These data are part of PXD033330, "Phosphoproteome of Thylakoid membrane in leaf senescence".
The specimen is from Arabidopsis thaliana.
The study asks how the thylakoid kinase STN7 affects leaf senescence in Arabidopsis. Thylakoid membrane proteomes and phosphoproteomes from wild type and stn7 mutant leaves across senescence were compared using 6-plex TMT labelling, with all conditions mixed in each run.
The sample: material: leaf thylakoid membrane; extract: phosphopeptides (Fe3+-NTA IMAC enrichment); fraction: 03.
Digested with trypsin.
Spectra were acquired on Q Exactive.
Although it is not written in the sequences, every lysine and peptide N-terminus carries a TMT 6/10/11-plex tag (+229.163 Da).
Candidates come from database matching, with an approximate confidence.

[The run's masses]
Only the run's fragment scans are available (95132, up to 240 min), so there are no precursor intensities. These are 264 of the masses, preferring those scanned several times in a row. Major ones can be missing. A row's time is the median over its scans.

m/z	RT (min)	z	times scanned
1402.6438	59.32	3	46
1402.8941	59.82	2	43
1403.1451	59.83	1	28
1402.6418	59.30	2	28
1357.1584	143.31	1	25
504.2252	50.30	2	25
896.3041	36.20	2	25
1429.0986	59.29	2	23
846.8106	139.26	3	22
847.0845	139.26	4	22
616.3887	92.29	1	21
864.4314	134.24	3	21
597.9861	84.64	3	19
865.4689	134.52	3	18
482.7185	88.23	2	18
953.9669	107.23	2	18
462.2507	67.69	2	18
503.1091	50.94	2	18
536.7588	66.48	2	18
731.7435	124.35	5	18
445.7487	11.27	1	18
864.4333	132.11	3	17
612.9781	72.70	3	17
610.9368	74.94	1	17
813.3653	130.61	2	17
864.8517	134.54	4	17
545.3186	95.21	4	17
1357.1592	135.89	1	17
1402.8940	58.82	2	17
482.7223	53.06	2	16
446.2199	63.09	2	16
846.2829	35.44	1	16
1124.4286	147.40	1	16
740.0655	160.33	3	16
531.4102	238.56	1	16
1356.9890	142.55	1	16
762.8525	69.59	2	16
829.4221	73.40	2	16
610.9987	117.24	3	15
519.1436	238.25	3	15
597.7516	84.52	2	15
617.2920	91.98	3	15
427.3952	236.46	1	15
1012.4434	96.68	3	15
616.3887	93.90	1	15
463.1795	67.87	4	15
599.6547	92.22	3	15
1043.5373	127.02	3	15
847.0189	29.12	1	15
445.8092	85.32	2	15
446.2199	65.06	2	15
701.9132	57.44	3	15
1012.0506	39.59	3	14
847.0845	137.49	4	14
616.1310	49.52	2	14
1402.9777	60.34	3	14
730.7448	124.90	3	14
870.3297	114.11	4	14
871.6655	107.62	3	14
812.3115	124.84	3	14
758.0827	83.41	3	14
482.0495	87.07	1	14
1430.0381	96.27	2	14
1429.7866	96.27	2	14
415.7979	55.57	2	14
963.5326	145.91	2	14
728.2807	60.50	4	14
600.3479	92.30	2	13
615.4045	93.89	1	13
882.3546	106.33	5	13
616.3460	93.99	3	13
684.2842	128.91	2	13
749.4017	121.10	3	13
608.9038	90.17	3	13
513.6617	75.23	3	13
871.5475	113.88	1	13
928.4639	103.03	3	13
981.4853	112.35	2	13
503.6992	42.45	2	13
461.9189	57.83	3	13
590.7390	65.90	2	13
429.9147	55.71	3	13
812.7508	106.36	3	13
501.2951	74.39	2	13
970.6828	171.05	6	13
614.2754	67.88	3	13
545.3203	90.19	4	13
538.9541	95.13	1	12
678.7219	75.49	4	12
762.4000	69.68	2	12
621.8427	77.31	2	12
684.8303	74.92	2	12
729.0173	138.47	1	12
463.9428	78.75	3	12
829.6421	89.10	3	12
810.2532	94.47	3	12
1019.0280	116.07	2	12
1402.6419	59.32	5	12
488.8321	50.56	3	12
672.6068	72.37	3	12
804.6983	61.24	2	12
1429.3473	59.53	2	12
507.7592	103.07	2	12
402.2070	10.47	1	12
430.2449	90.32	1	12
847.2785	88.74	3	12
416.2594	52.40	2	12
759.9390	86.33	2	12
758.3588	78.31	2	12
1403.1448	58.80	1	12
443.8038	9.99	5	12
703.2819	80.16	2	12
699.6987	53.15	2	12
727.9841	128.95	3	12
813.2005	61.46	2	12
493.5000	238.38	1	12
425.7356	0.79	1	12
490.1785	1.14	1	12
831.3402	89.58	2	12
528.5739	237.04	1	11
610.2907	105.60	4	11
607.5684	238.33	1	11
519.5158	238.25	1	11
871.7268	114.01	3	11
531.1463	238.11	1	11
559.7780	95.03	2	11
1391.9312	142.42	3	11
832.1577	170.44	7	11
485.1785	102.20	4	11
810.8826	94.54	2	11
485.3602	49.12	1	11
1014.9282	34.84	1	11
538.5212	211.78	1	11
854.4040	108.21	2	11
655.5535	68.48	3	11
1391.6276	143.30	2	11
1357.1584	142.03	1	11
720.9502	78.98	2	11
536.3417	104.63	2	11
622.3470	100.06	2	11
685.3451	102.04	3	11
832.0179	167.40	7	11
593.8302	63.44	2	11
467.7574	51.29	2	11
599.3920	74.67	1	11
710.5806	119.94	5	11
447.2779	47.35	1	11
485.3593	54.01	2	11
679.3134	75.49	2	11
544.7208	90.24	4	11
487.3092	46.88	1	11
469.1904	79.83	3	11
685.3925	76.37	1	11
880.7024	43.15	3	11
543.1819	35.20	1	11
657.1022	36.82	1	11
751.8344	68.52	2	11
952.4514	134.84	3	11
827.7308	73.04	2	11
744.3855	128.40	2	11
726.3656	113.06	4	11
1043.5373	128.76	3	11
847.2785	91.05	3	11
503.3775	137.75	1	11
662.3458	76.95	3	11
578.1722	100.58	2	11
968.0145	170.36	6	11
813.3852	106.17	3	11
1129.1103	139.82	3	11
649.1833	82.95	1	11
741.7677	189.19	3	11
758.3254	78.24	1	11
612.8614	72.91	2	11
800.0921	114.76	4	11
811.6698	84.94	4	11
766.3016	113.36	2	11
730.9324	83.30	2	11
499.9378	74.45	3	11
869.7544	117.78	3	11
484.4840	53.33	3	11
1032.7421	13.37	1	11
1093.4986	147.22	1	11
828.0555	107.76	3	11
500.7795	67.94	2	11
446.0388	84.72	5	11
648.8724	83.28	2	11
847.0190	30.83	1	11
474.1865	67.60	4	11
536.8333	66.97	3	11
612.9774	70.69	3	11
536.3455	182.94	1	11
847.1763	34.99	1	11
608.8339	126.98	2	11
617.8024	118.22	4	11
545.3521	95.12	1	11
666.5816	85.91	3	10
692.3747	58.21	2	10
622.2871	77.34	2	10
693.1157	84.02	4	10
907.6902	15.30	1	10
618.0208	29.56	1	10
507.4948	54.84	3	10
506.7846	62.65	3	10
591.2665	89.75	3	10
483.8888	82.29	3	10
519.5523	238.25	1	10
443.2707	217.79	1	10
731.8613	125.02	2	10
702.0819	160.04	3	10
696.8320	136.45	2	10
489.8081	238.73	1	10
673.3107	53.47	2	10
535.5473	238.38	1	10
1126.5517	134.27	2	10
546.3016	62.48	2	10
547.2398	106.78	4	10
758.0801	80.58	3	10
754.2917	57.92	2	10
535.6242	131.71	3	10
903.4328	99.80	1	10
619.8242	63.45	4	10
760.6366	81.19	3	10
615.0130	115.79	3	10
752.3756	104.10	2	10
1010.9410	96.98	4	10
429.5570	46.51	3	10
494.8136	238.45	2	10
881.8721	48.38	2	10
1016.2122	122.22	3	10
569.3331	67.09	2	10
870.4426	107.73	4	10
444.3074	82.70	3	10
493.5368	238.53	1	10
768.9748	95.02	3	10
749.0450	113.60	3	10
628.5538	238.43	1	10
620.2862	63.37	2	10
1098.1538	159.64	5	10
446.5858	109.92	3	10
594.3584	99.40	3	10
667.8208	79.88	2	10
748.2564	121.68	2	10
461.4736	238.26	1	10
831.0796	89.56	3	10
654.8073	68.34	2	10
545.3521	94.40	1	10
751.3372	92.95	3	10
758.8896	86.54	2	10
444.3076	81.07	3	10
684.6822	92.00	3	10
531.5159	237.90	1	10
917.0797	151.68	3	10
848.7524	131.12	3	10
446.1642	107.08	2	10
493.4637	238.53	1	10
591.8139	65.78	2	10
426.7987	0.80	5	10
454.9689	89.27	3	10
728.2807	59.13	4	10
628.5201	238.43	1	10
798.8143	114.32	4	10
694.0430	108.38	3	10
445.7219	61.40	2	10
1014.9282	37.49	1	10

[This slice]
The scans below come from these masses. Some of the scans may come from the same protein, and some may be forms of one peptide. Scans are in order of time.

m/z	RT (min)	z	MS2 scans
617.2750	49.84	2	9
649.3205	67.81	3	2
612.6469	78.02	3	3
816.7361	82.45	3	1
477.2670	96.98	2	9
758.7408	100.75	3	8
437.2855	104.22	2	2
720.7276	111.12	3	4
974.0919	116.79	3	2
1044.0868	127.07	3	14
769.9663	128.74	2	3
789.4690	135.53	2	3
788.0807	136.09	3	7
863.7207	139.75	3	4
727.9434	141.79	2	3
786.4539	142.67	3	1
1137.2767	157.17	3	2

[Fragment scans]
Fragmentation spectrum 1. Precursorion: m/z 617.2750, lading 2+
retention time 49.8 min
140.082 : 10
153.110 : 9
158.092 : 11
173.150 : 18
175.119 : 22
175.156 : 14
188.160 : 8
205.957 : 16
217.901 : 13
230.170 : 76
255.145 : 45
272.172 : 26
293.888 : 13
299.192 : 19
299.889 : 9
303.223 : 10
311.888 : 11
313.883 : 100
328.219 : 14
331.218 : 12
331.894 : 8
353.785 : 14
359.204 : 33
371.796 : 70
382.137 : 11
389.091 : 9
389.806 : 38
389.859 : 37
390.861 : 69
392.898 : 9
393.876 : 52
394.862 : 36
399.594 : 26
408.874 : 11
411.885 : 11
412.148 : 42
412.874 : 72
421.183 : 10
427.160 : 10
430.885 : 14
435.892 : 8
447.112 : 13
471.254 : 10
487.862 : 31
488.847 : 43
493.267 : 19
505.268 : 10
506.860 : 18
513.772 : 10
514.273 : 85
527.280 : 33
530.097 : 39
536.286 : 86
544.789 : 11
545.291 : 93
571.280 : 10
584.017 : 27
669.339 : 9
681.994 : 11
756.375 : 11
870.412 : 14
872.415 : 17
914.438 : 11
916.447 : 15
Identified fragments: 230.170 = tag ion, 255.145 = y2-NH3, 359.204 = y3, 272.172 = y2, 175.119 = y1, 331.218 = b1, 158.092 = y1-NH3, 571.280 = a3, 303.223 = a1
Call: TT[+79.9663]SM[+15.9949]ESPR
Confidence in the match: 60%
Also possible: TTS[+79.9663]M[+15.9949]ESPR 25%; none of these 15%
The doubt is over which residue is modified.
Source protein: ABC transporter C family member 14 (ABCC14, Q9LZJ5)

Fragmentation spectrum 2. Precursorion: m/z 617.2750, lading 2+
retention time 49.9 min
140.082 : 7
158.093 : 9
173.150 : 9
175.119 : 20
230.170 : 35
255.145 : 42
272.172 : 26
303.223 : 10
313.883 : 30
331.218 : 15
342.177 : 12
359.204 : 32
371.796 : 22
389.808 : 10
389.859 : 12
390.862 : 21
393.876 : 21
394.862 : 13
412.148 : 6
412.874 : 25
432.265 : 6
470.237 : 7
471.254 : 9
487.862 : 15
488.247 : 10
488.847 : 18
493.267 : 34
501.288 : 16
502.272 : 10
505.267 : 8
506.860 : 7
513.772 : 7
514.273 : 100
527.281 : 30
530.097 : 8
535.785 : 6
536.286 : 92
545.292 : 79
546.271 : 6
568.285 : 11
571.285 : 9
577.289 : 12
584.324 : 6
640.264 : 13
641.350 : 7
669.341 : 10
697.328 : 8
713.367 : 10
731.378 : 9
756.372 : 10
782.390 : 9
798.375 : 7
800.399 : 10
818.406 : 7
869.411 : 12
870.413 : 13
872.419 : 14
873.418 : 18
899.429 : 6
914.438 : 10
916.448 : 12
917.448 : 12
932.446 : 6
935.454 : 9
Identified fragments: 255.145 = y2-NH3, 230.170 = tag ion, 359.204 = y3, 272.172 = y2, 175.119 = y1, 501.288 = b3-H3PO4, 331.218 = b1, 342.177 = y3-NH3, 568.285 = p-H3PO4(2+), 303.223 = a1, 488.247 = y4, 571.285 = y5-CH4SO, 158.093 = y1-NH3, 470.237 = y4-H2O, 432.265 = b2
Call: TTS[+79.9663]M[+15.9949]ESPR
Confidence in the match: 95%
Also possible: -
Source protein: ABC transporter C family member 14 (ABCC14, Q9LZJ5)

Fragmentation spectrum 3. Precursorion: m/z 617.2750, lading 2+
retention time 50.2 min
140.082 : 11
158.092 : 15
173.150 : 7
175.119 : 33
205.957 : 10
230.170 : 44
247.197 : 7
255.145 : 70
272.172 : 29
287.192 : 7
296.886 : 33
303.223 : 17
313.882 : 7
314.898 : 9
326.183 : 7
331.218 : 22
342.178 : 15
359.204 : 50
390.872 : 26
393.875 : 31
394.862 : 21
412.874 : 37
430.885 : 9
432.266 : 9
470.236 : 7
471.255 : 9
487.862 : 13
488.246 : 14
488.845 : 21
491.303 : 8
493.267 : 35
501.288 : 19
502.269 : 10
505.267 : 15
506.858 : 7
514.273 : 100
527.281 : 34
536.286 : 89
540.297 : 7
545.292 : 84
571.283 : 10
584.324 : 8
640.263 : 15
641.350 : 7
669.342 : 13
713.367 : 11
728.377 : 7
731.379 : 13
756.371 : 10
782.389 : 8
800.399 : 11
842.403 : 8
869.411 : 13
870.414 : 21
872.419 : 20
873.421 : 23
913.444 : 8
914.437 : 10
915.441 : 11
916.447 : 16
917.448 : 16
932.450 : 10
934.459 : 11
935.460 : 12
The same precursor as scan 2 and at about the same time. Shared peaks include that scan's b1, b2, y1, y2, y3 and y4.
Identified fragments: 255.145 = y2-NH3, 359.204 = y3, 230.170 = tag ion, 175.119 = y1, 272.172 = y2, 331.218 = b1, 501.288 = b3-H3PO4, 303.223 = a1, 342.178 = y3-NH3, 158.092 = y1-NH3, 488.246 = y4, 571.283 = y5-CH4SO, 432.266 = b2, 470.236 = y4-H2O
Call: TTS[+79.9663]M[+15.9949]ESPR
Confidence in the match: 95%
Also possible: -
Source protein: ABC transporter C family member 14 (ABCC14, Q9LZJ5)

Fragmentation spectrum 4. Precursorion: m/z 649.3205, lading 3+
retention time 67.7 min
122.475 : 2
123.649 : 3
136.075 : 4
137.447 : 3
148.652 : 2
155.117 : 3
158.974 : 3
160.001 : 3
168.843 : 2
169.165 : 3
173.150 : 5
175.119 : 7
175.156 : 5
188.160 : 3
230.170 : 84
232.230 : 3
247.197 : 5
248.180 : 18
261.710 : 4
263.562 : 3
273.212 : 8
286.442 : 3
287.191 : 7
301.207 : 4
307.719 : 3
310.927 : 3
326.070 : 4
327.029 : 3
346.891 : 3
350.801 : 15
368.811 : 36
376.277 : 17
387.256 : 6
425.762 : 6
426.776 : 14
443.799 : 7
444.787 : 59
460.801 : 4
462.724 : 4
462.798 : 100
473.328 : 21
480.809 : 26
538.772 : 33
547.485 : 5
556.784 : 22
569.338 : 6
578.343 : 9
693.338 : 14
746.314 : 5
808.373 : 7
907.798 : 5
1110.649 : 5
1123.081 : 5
Identified fragments: 230.170 = tag ion, 473.328 = y2, 376.277 = y1, 693.338 = b4, 287.191 = b1, 808.373 = b5, 387.256 = a2, 136.075 = imm. Y
Call: GQYDDSGS[+79.9663]PRTPK
Confidence in the match: 40%
Also possible: GQYDDSGSPRT[+79.9663]PK 35%; GQYDDS[+79.9663]GSPRTPK 15%
The doubt is over which residue is modified.
Source protein: non-specific serine/threonine protein kinase (C24_LOCUS12725, A0A5S9XCI6)

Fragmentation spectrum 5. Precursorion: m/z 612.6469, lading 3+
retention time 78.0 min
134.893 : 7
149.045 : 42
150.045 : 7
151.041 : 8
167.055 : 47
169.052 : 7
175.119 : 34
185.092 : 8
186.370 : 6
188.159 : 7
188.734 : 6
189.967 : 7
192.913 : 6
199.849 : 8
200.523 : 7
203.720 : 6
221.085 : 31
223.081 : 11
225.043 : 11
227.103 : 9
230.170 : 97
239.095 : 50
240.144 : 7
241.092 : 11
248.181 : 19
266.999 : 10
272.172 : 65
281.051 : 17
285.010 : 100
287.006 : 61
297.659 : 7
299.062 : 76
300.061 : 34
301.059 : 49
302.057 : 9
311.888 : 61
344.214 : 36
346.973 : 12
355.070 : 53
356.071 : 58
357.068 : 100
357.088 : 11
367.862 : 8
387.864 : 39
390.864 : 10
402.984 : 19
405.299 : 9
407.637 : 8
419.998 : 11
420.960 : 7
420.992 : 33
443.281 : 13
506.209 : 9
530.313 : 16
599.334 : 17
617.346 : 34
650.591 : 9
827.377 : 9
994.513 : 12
Identified fragments: 230.170 = tag ion, 272.172 = y2, 344.214 = b1, 617.346 = b4, 175.119 = y1, 599.334 = b4-H2O, 530.313 = b3, 443.281 = b2
Call: NVSSPSPEISRT[+79.9663]PR
Confidence in the match: 70%
Also possible: NVSSPS[+79.9663]PEISRTPR 10%; NVSSPSPEIS[+79.9663]RTPR 5%
The doubt is over which residue is modified.
Source protein: Probable serine/threonine-protein kinase PBL21 (PBL21, Q9LDZ5)

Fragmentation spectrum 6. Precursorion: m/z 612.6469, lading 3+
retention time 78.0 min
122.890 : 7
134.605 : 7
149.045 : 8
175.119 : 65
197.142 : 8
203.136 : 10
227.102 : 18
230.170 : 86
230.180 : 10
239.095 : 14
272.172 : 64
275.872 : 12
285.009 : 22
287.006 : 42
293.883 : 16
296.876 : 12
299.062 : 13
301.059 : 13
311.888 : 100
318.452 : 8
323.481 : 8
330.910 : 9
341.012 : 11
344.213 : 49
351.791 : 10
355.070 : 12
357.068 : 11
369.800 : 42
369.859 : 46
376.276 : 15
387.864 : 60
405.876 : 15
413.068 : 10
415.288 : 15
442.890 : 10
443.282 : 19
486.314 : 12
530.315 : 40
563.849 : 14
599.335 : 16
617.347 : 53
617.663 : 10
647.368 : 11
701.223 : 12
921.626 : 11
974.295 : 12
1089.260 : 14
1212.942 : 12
Identified fragments: 230.170 = tag ion, 175.119 = y1, 272.172 = y2, 617.347 = b4, 344.213 = b1, 530.315 = b3, 443.282 = b2, 599.335 = b4-H2O, 415.288 = a2
Call: NVSSPSPEISRT[+79.9663]PR
Confidence in the match: 65%
Also possible: NVSSPS[+79.9663]PEISRTPR 15%; NVSSPSPEIS[+79.9663]RTPR 10%
The doubt is over which residue is modified.
Source protein: Probable serine/threonine-protein kinase PBL21 (PBL21, Q9LDZ5)

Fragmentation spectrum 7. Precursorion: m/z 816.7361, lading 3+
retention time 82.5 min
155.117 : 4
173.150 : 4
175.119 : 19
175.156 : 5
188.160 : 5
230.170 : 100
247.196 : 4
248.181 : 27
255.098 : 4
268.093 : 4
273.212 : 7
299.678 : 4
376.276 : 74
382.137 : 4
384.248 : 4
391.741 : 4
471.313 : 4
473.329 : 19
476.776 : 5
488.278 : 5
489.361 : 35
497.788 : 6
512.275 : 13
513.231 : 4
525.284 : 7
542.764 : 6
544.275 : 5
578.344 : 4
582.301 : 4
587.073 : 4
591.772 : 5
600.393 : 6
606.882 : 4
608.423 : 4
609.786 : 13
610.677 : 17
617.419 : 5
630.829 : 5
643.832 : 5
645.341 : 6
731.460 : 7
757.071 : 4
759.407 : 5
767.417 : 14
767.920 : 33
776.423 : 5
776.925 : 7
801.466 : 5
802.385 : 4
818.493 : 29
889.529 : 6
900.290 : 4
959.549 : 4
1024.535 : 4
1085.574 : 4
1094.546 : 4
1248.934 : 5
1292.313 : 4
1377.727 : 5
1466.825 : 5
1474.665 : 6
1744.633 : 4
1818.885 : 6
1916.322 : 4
Identified fragments: 230.170 = tag ion, 376.276 = y1, 489.361 = y2, 818.493 = y5, 731.460 = y4, 600.393 = y3-NH3, 889.529 = y6, 617.419 = y3, 801.466 = y5-NH3, 382.137 = internal-LTS[+79.9663]
Call: RM[+15.9949]EALTS[+79.9663]DNESASNQIK
Confidence in the match: 40%
Also possible: RM[+15.9949]EALTSDNES[+79.9663]ASNQIK 25%; RM[+15.9949]EALT[+79.9663]SDNESASNQIK 25%
The doubt is over which residue is modified.
Source protein: G-type lectin S-receptor-like serine/threonine-protein kinase At1g11330 (At1g11330, Q9SXB8)

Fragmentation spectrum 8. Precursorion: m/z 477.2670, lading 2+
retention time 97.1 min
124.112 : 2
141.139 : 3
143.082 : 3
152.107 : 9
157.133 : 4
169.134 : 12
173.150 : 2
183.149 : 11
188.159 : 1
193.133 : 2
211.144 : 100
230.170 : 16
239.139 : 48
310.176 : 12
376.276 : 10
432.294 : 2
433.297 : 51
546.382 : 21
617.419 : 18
Identified fragments: -
Call: no reliable match

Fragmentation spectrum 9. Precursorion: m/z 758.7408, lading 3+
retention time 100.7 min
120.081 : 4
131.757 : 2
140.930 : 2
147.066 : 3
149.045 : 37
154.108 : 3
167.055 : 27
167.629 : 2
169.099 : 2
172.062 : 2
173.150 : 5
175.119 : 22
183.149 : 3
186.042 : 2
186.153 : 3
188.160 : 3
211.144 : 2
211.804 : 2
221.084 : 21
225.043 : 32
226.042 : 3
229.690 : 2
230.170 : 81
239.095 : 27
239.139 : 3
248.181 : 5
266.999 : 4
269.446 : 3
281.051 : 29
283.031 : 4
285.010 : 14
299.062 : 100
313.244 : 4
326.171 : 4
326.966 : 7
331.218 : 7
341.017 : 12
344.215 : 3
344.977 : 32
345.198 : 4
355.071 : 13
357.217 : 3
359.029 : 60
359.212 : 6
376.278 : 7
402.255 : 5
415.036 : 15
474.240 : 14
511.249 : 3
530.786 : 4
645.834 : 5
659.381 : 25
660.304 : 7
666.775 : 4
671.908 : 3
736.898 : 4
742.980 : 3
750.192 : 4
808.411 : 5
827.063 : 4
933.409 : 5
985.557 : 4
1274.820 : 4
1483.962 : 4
Identified fragments: 230.170 = tag ion, 659.381 = y6, 175.119 = y1, 474.240 = b2, 331.218 = a1, 660.304 = b4, 359.212 = b1, 645.834 = b8(2+), 933.409 = b7, 808.411 = b11(2+)
Call: EDGEASDKPLDNAVLSR
Confidence in the match: 90%
Also possible: -
Source protein: Calcium-dependent protein kinase 3 (CPK3, Q42479)

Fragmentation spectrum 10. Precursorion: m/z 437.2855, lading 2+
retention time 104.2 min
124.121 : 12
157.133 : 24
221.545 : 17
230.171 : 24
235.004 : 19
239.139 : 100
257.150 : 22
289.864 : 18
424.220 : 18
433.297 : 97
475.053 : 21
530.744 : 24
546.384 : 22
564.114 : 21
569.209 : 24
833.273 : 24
Identified fragments: -
Call: no confident match

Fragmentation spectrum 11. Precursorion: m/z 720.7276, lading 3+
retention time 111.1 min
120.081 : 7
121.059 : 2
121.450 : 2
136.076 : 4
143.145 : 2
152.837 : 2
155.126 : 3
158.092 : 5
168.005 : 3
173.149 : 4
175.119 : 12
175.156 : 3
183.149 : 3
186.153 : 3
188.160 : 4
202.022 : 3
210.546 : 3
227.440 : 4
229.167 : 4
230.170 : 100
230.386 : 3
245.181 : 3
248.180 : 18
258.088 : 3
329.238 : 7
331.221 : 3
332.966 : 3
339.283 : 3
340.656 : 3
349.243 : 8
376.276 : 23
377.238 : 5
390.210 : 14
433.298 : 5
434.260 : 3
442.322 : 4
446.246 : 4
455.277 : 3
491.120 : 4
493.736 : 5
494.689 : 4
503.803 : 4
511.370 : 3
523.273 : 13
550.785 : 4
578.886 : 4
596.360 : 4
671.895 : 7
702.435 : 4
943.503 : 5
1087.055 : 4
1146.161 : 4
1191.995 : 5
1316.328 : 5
Identified fragments: 230.170 = tag ion, 376.276 = y1, 329.238 = b1, 943.503 = y6, 433.298 = y2, 596.360 = y3, 503.803 = b8-H3PO4(2+), 136.076 = imm. Y, 442.322 = b2, 455.277 = b7-H3PO4(2+)
Call: VIAGNRS[+79.9663]PLPSYYGK
Confidence in the match: 99%
Also possible: -
Source protein: hypothetical protein (At4g38560, A0A7G2F3W9)

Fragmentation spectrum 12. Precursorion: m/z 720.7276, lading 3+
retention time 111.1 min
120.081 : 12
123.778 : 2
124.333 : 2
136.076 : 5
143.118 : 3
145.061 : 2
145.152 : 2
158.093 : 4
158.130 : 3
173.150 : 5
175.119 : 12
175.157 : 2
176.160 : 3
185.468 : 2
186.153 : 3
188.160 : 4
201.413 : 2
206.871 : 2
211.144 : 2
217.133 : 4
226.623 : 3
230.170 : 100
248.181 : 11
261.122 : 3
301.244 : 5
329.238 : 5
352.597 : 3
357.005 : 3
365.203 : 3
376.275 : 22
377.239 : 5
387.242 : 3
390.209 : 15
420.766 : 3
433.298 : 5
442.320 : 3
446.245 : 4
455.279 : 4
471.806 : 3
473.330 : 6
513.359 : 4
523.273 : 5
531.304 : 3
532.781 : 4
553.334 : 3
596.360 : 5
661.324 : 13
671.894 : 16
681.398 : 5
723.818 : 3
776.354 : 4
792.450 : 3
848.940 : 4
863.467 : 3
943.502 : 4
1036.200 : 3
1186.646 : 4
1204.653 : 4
Same precursor as scan 11 and at about the same time. The peaks in common include that scan's b1, b2, y1, y2, y3 and y6.
Identified fragments: 230.170 = tag ion, 376.275 = y1, 329.238 = b1, 596.360 = y3, 136.076 = imm. Y, 433.298 = y2, 301.244 = a1, 455.279 = b7-H3PO4(2+), 943.502 = y6, 513.359 = b3, 442.320 = b2, 420.766 = b6(2+)
Call: VIAGNRS[+79.9663]PLPSYYGK
Confidence in the match: 98%
Also possible: -
Source protein: hypothetical protein (At4g38560, A0A7G2F3W9)

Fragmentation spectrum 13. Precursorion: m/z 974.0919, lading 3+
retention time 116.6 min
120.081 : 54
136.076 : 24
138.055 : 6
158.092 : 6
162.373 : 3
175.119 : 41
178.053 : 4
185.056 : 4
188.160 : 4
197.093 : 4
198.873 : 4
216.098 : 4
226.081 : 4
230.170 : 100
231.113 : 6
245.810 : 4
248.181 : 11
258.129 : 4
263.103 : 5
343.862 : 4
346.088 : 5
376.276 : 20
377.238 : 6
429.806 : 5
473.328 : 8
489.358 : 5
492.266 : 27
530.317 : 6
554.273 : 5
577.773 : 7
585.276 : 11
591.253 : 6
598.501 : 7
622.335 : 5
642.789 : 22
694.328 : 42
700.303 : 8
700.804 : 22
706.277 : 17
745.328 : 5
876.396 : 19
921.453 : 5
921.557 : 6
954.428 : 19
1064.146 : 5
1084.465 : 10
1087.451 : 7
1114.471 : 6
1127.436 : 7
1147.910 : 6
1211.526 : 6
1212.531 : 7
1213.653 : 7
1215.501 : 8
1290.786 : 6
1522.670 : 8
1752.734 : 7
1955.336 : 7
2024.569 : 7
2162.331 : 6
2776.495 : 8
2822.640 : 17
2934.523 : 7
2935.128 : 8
Identified fragments: 230.170 = tag ion, 120.081 = imm. F, 694.328 = b4, 175.119 = y1, 492.266 = b2, 136.076 = imm. Y, 642.789 = b9(2+), 954.428 = y8, 585.276 = b8(2+), 1084.465 = b16(2+), 700.303 = b10(2+), 1212.531 = y10 isotope, 1211.526 = y10, 158.092 = y1-NH3, 377.238 = b1, 346.088 = internal-DDD
Call: FDSDGRFDDDYFQESNESSQFR
Confidence in the match: 90%
Also possible: -
Source protein: Syntaxin-71 (SYP71, Q9SF29)

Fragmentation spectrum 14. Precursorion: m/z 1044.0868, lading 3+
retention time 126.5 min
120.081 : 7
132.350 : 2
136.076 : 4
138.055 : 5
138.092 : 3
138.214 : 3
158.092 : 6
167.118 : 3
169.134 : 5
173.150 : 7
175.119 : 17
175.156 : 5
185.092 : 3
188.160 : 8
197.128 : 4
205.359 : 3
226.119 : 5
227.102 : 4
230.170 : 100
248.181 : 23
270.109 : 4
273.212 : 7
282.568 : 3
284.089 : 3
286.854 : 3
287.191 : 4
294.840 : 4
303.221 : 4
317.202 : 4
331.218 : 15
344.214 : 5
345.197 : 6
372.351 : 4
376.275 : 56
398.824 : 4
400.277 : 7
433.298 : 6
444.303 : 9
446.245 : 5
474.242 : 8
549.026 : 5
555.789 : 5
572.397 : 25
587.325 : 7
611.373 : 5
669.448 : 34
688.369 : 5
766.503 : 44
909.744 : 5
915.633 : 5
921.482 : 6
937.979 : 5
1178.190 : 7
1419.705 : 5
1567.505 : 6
Identified fragments: -
Call: no peptide assigned

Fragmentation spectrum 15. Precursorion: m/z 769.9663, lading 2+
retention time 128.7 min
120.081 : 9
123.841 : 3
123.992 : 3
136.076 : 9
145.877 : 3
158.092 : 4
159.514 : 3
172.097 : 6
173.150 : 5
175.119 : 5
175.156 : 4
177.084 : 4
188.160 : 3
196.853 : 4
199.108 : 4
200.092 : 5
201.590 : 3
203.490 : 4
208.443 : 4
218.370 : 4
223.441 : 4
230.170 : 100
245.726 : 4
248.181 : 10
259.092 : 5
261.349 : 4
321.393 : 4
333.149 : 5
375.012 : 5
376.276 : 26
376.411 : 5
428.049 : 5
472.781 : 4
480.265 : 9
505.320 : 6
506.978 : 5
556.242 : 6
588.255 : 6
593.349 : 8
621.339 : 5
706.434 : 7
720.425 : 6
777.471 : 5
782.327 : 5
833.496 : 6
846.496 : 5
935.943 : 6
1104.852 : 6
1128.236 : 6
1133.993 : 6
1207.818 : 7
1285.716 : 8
Identified fragments: 230.170 = tag ion, 376.276 = y1, 480.265 = b2, 136.076 = imm. Y, 593.349 = b3, 706.434 = b4, 833.496 = y6, 505.320 = y2, 777.471 = b5
Call: SYLIAISGEK
Confidence in the match: 99%
Also possible: -
Source protein: Photosystem I reaction center subunit III, chloroplastic (PSAF, Q9SHE8)

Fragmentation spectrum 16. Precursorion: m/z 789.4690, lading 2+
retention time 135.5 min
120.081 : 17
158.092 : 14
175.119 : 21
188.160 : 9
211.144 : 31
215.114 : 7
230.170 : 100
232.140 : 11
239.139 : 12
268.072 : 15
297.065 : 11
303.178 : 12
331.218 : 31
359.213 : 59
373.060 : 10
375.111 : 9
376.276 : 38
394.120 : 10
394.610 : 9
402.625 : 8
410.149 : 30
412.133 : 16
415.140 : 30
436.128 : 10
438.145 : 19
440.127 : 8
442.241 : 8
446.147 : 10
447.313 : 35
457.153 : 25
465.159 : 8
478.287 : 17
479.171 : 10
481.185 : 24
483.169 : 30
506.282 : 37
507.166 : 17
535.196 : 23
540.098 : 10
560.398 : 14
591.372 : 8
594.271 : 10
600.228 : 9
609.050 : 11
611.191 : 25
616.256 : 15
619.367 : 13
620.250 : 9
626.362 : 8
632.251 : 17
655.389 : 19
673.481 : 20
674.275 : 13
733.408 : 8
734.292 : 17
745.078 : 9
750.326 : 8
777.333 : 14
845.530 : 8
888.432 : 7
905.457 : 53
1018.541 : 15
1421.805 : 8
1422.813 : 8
Identified fragments: 230.170 = tag ion, 359.213 = b1, 905.457 = b6, 376.276 = y1, 506.282 = b2, 447.313 = y2, 331.218 = a1, 673.481 = y4, 120.081 = imm. F, 478.287 = a2, 1018.541 = b7, 560.398 = y3, 619.367 = b3, 845.530 = y6, 733.408 = b4, 591.372 = a3, 888.432 = b6-NH3
Call: EFLNGDLIAK
Confidence in the match: 99%
Also possible: -
Source protein: Photosystem I reaction center subunit III, chloroplastic (PSAF, Q9SHE8)

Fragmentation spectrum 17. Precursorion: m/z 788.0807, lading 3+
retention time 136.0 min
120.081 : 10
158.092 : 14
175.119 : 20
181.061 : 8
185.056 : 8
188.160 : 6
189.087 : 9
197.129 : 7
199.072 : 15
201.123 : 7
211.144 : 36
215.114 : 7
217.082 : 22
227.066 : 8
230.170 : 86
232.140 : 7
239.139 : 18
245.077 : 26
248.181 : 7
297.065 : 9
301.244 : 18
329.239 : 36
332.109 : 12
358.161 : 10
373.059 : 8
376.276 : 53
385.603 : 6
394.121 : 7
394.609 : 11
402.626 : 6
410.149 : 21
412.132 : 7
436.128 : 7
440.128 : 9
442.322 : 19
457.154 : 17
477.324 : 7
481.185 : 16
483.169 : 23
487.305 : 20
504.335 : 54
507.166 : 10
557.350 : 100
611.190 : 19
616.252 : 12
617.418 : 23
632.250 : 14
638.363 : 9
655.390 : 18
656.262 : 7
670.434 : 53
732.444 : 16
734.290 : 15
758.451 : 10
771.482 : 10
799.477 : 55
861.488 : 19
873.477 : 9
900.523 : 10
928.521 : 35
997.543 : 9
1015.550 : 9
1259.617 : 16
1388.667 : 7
Identified fragments: 557.350 = b3, 230.170 = tag ion, 799.477 = b5, 504.335 = y2, 376.276 = y1, 670.434 = b4, 329.239 = b1, 928.521 = b6, 245.077 = internal-ED, 617.418 = y3, 217.082 = internal-ES, 487.305 = y2-NH3, 861.488 = y5, 442.322 = b2, 301.244 = a1, 1259.617 = b9, 732.444 = y4, 199.072 = internal-ES-H2O, 332.109 = internal-SED, 771.482 = a5, 900.523 = a6, 358.161 = internal-DLE, 189.087 = internal-ES-CO, 997.543 = b7-H2O, 1015.550 = b7, 227.066 = internal-ED-H2O, 1388.667 = b10
Call: VIDLEESEDEIEDIQK
Confidence in the match: 99%
Also possible: -
Source protein: non-specific serine/threonine protein kinase (C24_LOCUS12725, A0A5S9XCI6)

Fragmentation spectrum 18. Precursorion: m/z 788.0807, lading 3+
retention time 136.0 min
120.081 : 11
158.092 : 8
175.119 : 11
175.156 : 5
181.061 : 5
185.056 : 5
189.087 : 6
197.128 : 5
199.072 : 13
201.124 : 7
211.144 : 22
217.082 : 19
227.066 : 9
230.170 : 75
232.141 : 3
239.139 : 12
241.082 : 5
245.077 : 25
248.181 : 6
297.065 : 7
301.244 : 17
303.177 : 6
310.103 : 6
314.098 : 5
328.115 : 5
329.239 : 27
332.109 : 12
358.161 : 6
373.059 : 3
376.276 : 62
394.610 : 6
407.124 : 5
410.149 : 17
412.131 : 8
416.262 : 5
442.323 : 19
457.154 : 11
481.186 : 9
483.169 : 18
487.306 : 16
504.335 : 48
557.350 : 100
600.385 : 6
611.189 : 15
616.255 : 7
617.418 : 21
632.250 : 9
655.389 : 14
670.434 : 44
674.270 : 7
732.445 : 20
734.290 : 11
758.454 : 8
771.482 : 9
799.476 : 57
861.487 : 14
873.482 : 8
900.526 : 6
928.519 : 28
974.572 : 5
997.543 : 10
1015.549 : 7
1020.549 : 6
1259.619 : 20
Same precursor as scan 17 and at about the same time. The peaks in common include scan 17's b6, b7, b9, y1, y2, y3, y4 and y5.
Identified fragments: 557.350 = b3, 230.170 = tag ion, 376.276 = y1, 799.476 = b5, 504.335 = y2, 670.434 = b4, 928.519 = b6, 329.239 = b1, 245.077 = internal-ED, 617.418 = y3, 732.445 = y4, 1259.619 = b9, 442.323 = b2, 217.082 = internal-ES, 301.244 = a1, 487.306 = y2-NH3, 861.487 = y5, 199.072 = internal-ES-H2O, 332.109 = internal-SED, 997.543 = b7-H2O, 771.482 = a5, 227.066 = internal-ED-H2O, 1015.549 = b7, 900.526 = a6, 358.161 = internal-DLE, 189.087 = internal-ES-CO, 974.572 = y6, 314.098 = internal-SED-H2O
Call: VIDLEESEDEIEDIQK
Confidence in the match: 99%
Also possible: -
Source protein: non-specific serine/threonine protein kinase (C24_LOCUS12725, A0A5S9XCI6)

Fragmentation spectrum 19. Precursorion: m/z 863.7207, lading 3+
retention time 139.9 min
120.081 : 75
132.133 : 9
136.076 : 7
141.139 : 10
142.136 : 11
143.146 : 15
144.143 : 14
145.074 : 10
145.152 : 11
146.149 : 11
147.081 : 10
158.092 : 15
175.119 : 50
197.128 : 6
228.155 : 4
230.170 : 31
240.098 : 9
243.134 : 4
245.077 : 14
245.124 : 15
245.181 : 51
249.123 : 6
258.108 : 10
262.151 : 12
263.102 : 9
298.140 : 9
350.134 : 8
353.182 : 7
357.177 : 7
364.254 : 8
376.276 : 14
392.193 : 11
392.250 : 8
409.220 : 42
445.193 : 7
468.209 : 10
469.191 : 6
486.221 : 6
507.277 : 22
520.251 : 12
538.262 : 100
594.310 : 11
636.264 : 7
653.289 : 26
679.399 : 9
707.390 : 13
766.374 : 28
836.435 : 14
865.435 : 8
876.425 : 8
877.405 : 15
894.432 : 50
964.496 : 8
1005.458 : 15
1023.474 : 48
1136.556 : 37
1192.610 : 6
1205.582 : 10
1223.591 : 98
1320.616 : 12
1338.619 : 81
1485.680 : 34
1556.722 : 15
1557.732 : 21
Identified fragments: -
Call: none found

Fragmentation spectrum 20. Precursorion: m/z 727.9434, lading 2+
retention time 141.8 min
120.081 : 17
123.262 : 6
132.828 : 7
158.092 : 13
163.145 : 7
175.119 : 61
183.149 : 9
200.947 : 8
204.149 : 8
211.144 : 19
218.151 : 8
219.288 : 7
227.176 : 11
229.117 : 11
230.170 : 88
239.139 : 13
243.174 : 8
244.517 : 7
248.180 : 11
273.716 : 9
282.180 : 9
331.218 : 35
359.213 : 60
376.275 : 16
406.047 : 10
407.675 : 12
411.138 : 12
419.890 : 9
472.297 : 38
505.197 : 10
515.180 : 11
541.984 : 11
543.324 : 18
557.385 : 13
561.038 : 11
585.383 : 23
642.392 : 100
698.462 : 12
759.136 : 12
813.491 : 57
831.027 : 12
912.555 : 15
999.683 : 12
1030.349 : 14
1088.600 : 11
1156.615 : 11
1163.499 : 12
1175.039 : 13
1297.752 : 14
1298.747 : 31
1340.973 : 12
Identified fragments: 642.392 = y6, 230.170 = tag ion, 175.119 = y1, 359.213 = b1, 813.491 = b5, 472.297 = b2, 331.218 = a1, 585.383 = b3, 211.144 = internal-PL, 543.324 = y5, 912.555 = b6, 557.385 = a3, 158.092 = y1-NH3, 698.462 = b4, 229.117 = internal-ID, 227.176 = internal-II, 282.180 = internal-PLA, 183.149 = internal-PL-CO
Call: EIIIDVPLASR
Confidence in the match: 99%
Also possible: -
Source protein: Photosystem I reaction center subunit III, chloroplastic (PSAF, Q9SHE8)

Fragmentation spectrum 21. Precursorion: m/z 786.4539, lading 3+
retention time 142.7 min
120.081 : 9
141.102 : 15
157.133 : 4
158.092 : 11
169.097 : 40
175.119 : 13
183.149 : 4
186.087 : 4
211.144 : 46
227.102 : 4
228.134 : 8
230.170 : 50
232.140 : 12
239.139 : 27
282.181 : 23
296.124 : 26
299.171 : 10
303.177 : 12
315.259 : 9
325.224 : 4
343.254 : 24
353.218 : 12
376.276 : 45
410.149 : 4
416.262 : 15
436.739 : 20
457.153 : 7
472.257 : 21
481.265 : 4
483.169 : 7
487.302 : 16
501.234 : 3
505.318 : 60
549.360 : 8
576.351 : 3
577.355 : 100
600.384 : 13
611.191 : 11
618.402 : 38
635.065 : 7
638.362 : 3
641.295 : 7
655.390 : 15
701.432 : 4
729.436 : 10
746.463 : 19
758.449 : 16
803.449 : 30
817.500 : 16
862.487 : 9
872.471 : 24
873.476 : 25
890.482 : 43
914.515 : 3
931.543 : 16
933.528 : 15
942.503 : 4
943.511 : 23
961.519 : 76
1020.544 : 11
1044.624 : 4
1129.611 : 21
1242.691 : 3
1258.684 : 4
Identified fragments: 577.355 = b3, 961.519 = b7, 505.318 = y2, 230.170 = tag ion, 376.276 = y1, 890.482 = b6, 169.097 = internal-AP, 618.402 = y3, 803.449 = b5, 873.476 = b6-H2O isotope, 343.254 = b1, 872.471 = b6-H2O, 282.181 = internal-PAL, 943.511 = b7-H2O, 1129.611 = b9, 746.463 = y4, 931.543 = y6, 817.500 = y5, 933.528 = a7, 141.102 = internal-AP-CO, 353.218 = internal-APAL, 158.092 = internal-NA-CO, 729.436 = y4-NH3, 299.171 = internal-ALN, 862.487 = a6, 315.259 = a1, 228.134 = internal-LN, 549.360 = a3, 227.102 = internal-PE, 186.087 = internal-NA, 1044.624 = y7, 914.515 = y6-NH3, 1242.691 = b10
Call: LYAPESAPALALNAQIEK
Confidence in the match: 99%
Also possible: -
Source protein: Photosystem I reaction center subunit III, chloroplastic (PSAF, Q9SHE8)

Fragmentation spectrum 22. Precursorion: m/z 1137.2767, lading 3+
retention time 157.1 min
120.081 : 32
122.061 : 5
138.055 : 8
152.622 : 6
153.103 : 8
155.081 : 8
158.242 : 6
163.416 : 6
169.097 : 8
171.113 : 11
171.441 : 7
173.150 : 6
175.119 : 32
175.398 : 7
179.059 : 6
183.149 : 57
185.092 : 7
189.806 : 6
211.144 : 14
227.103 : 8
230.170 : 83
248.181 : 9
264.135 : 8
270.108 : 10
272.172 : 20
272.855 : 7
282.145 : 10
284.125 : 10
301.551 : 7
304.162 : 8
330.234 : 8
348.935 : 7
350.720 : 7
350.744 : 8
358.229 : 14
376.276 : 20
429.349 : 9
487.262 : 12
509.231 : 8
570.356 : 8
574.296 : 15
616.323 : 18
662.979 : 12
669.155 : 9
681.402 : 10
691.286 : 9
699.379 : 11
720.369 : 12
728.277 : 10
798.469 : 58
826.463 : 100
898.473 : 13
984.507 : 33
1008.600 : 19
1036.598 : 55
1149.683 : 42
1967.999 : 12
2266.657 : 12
Identified fragments: 826.463 = b6, 230.170 = tag ion, 798.469 = a6, 1036.598 = b8, 1149.683 = b9, 175.119 = y1, 272.172 = y2, 1008.600 = a8, 616.323 = b4, 574.296 = y6, 358.229 = b1, 898.473 = y9, 487.262 = y5, 330.234 = a1
Call: QNSGPIPILPTTGLITSGPITS[+79.9663]GPLNSSGAPR
Confidence in the match: 20%
Also possible: QNSGPIPILPTT[+79.9663]GLITSGPITSGPLNSSGAPR 20%; QNSGPIPILPT[+79.9663]TGLITSGPITSGPLNSSGAPR 15%; QNSGPIPILPTTGLITSGPIT[+79.9663]SGPLNSSGAPR 10%; none of these 35%
The doubt is over which residue is modified.
Source protein: hypothetical protein (AXX17_At1g73560, A0A178WI32), if the peptide is right

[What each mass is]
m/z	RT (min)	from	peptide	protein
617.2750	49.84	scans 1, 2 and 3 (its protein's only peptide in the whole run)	TTS[+79.9663]M[+15.9949]ESPR	ABCC14 (rests on one peptide)
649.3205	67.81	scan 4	GQYDDSGS[+79.9663]PRTPK (site uncertain)	non-specific serine/threonine protein kinase (A0A5S9XCI6)
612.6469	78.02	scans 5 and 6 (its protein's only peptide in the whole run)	NVSSPSPEISRT[+79.9663]PR (site uncertain)	PBL21 (rests on one peptide)
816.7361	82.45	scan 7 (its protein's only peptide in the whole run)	RM[+15.9949]EALTS[+79.9663]DNESASNQIK (site uncertain)	At1g11330 (rests on one peptide)
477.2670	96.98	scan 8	no label	-
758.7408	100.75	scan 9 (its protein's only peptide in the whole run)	EDGEASDKPLDNAVLSR	CPK3 (rests on one peptide)
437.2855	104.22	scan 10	no label	-
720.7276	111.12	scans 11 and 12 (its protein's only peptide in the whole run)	VIAGNRS[+79.9663]PLPSYYGK	hypothetical protein (A0A7G2F3W9) (rests on one peptide)
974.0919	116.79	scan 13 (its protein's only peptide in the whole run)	FDSDGRFDDDYFQESNESSQFR	SYP71 (rests on one peptide)
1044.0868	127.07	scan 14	no label	-
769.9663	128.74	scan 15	SYLIAISGEK	PSAF
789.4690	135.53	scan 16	EFLNGDLIAK	PSAF
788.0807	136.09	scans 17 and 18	VIDLEESEDEIEDIQK	non-specific serine/threonine protein kinase (A0A5S9XCI6)
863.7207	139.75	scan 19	no label	-
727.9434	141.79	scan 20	EIIIDVPLASR	PSAF
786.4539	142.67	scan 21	LYAPESAPALALNAQIEK	PSAF
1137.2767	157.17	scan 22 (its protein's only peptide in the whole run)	QNSGPIPILPTTGLITSGPITS[+79.9663]GPLNSSGAPR (only a guess)	hypothetical protein (A0A178WI32), if the peptide is right (rests on one peptide)

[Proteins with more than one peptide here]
- Scans 4, 17 and 18: 2 peptides of non-specific serine/threonine protein kinase (C24_LOCUS12725, A0A5S9XCI6). These scans cover residues 112-127 and 532-544 of its 757 residues.
- Scans 15, 16, 20 and 21: 4 peptides of Photosystem I reaction center subunit III, chloroplastic (PSAF, Q9SHE8). These scans cover residues 98-115, 170-179, 185-195 and 210-219 of its 221 residues.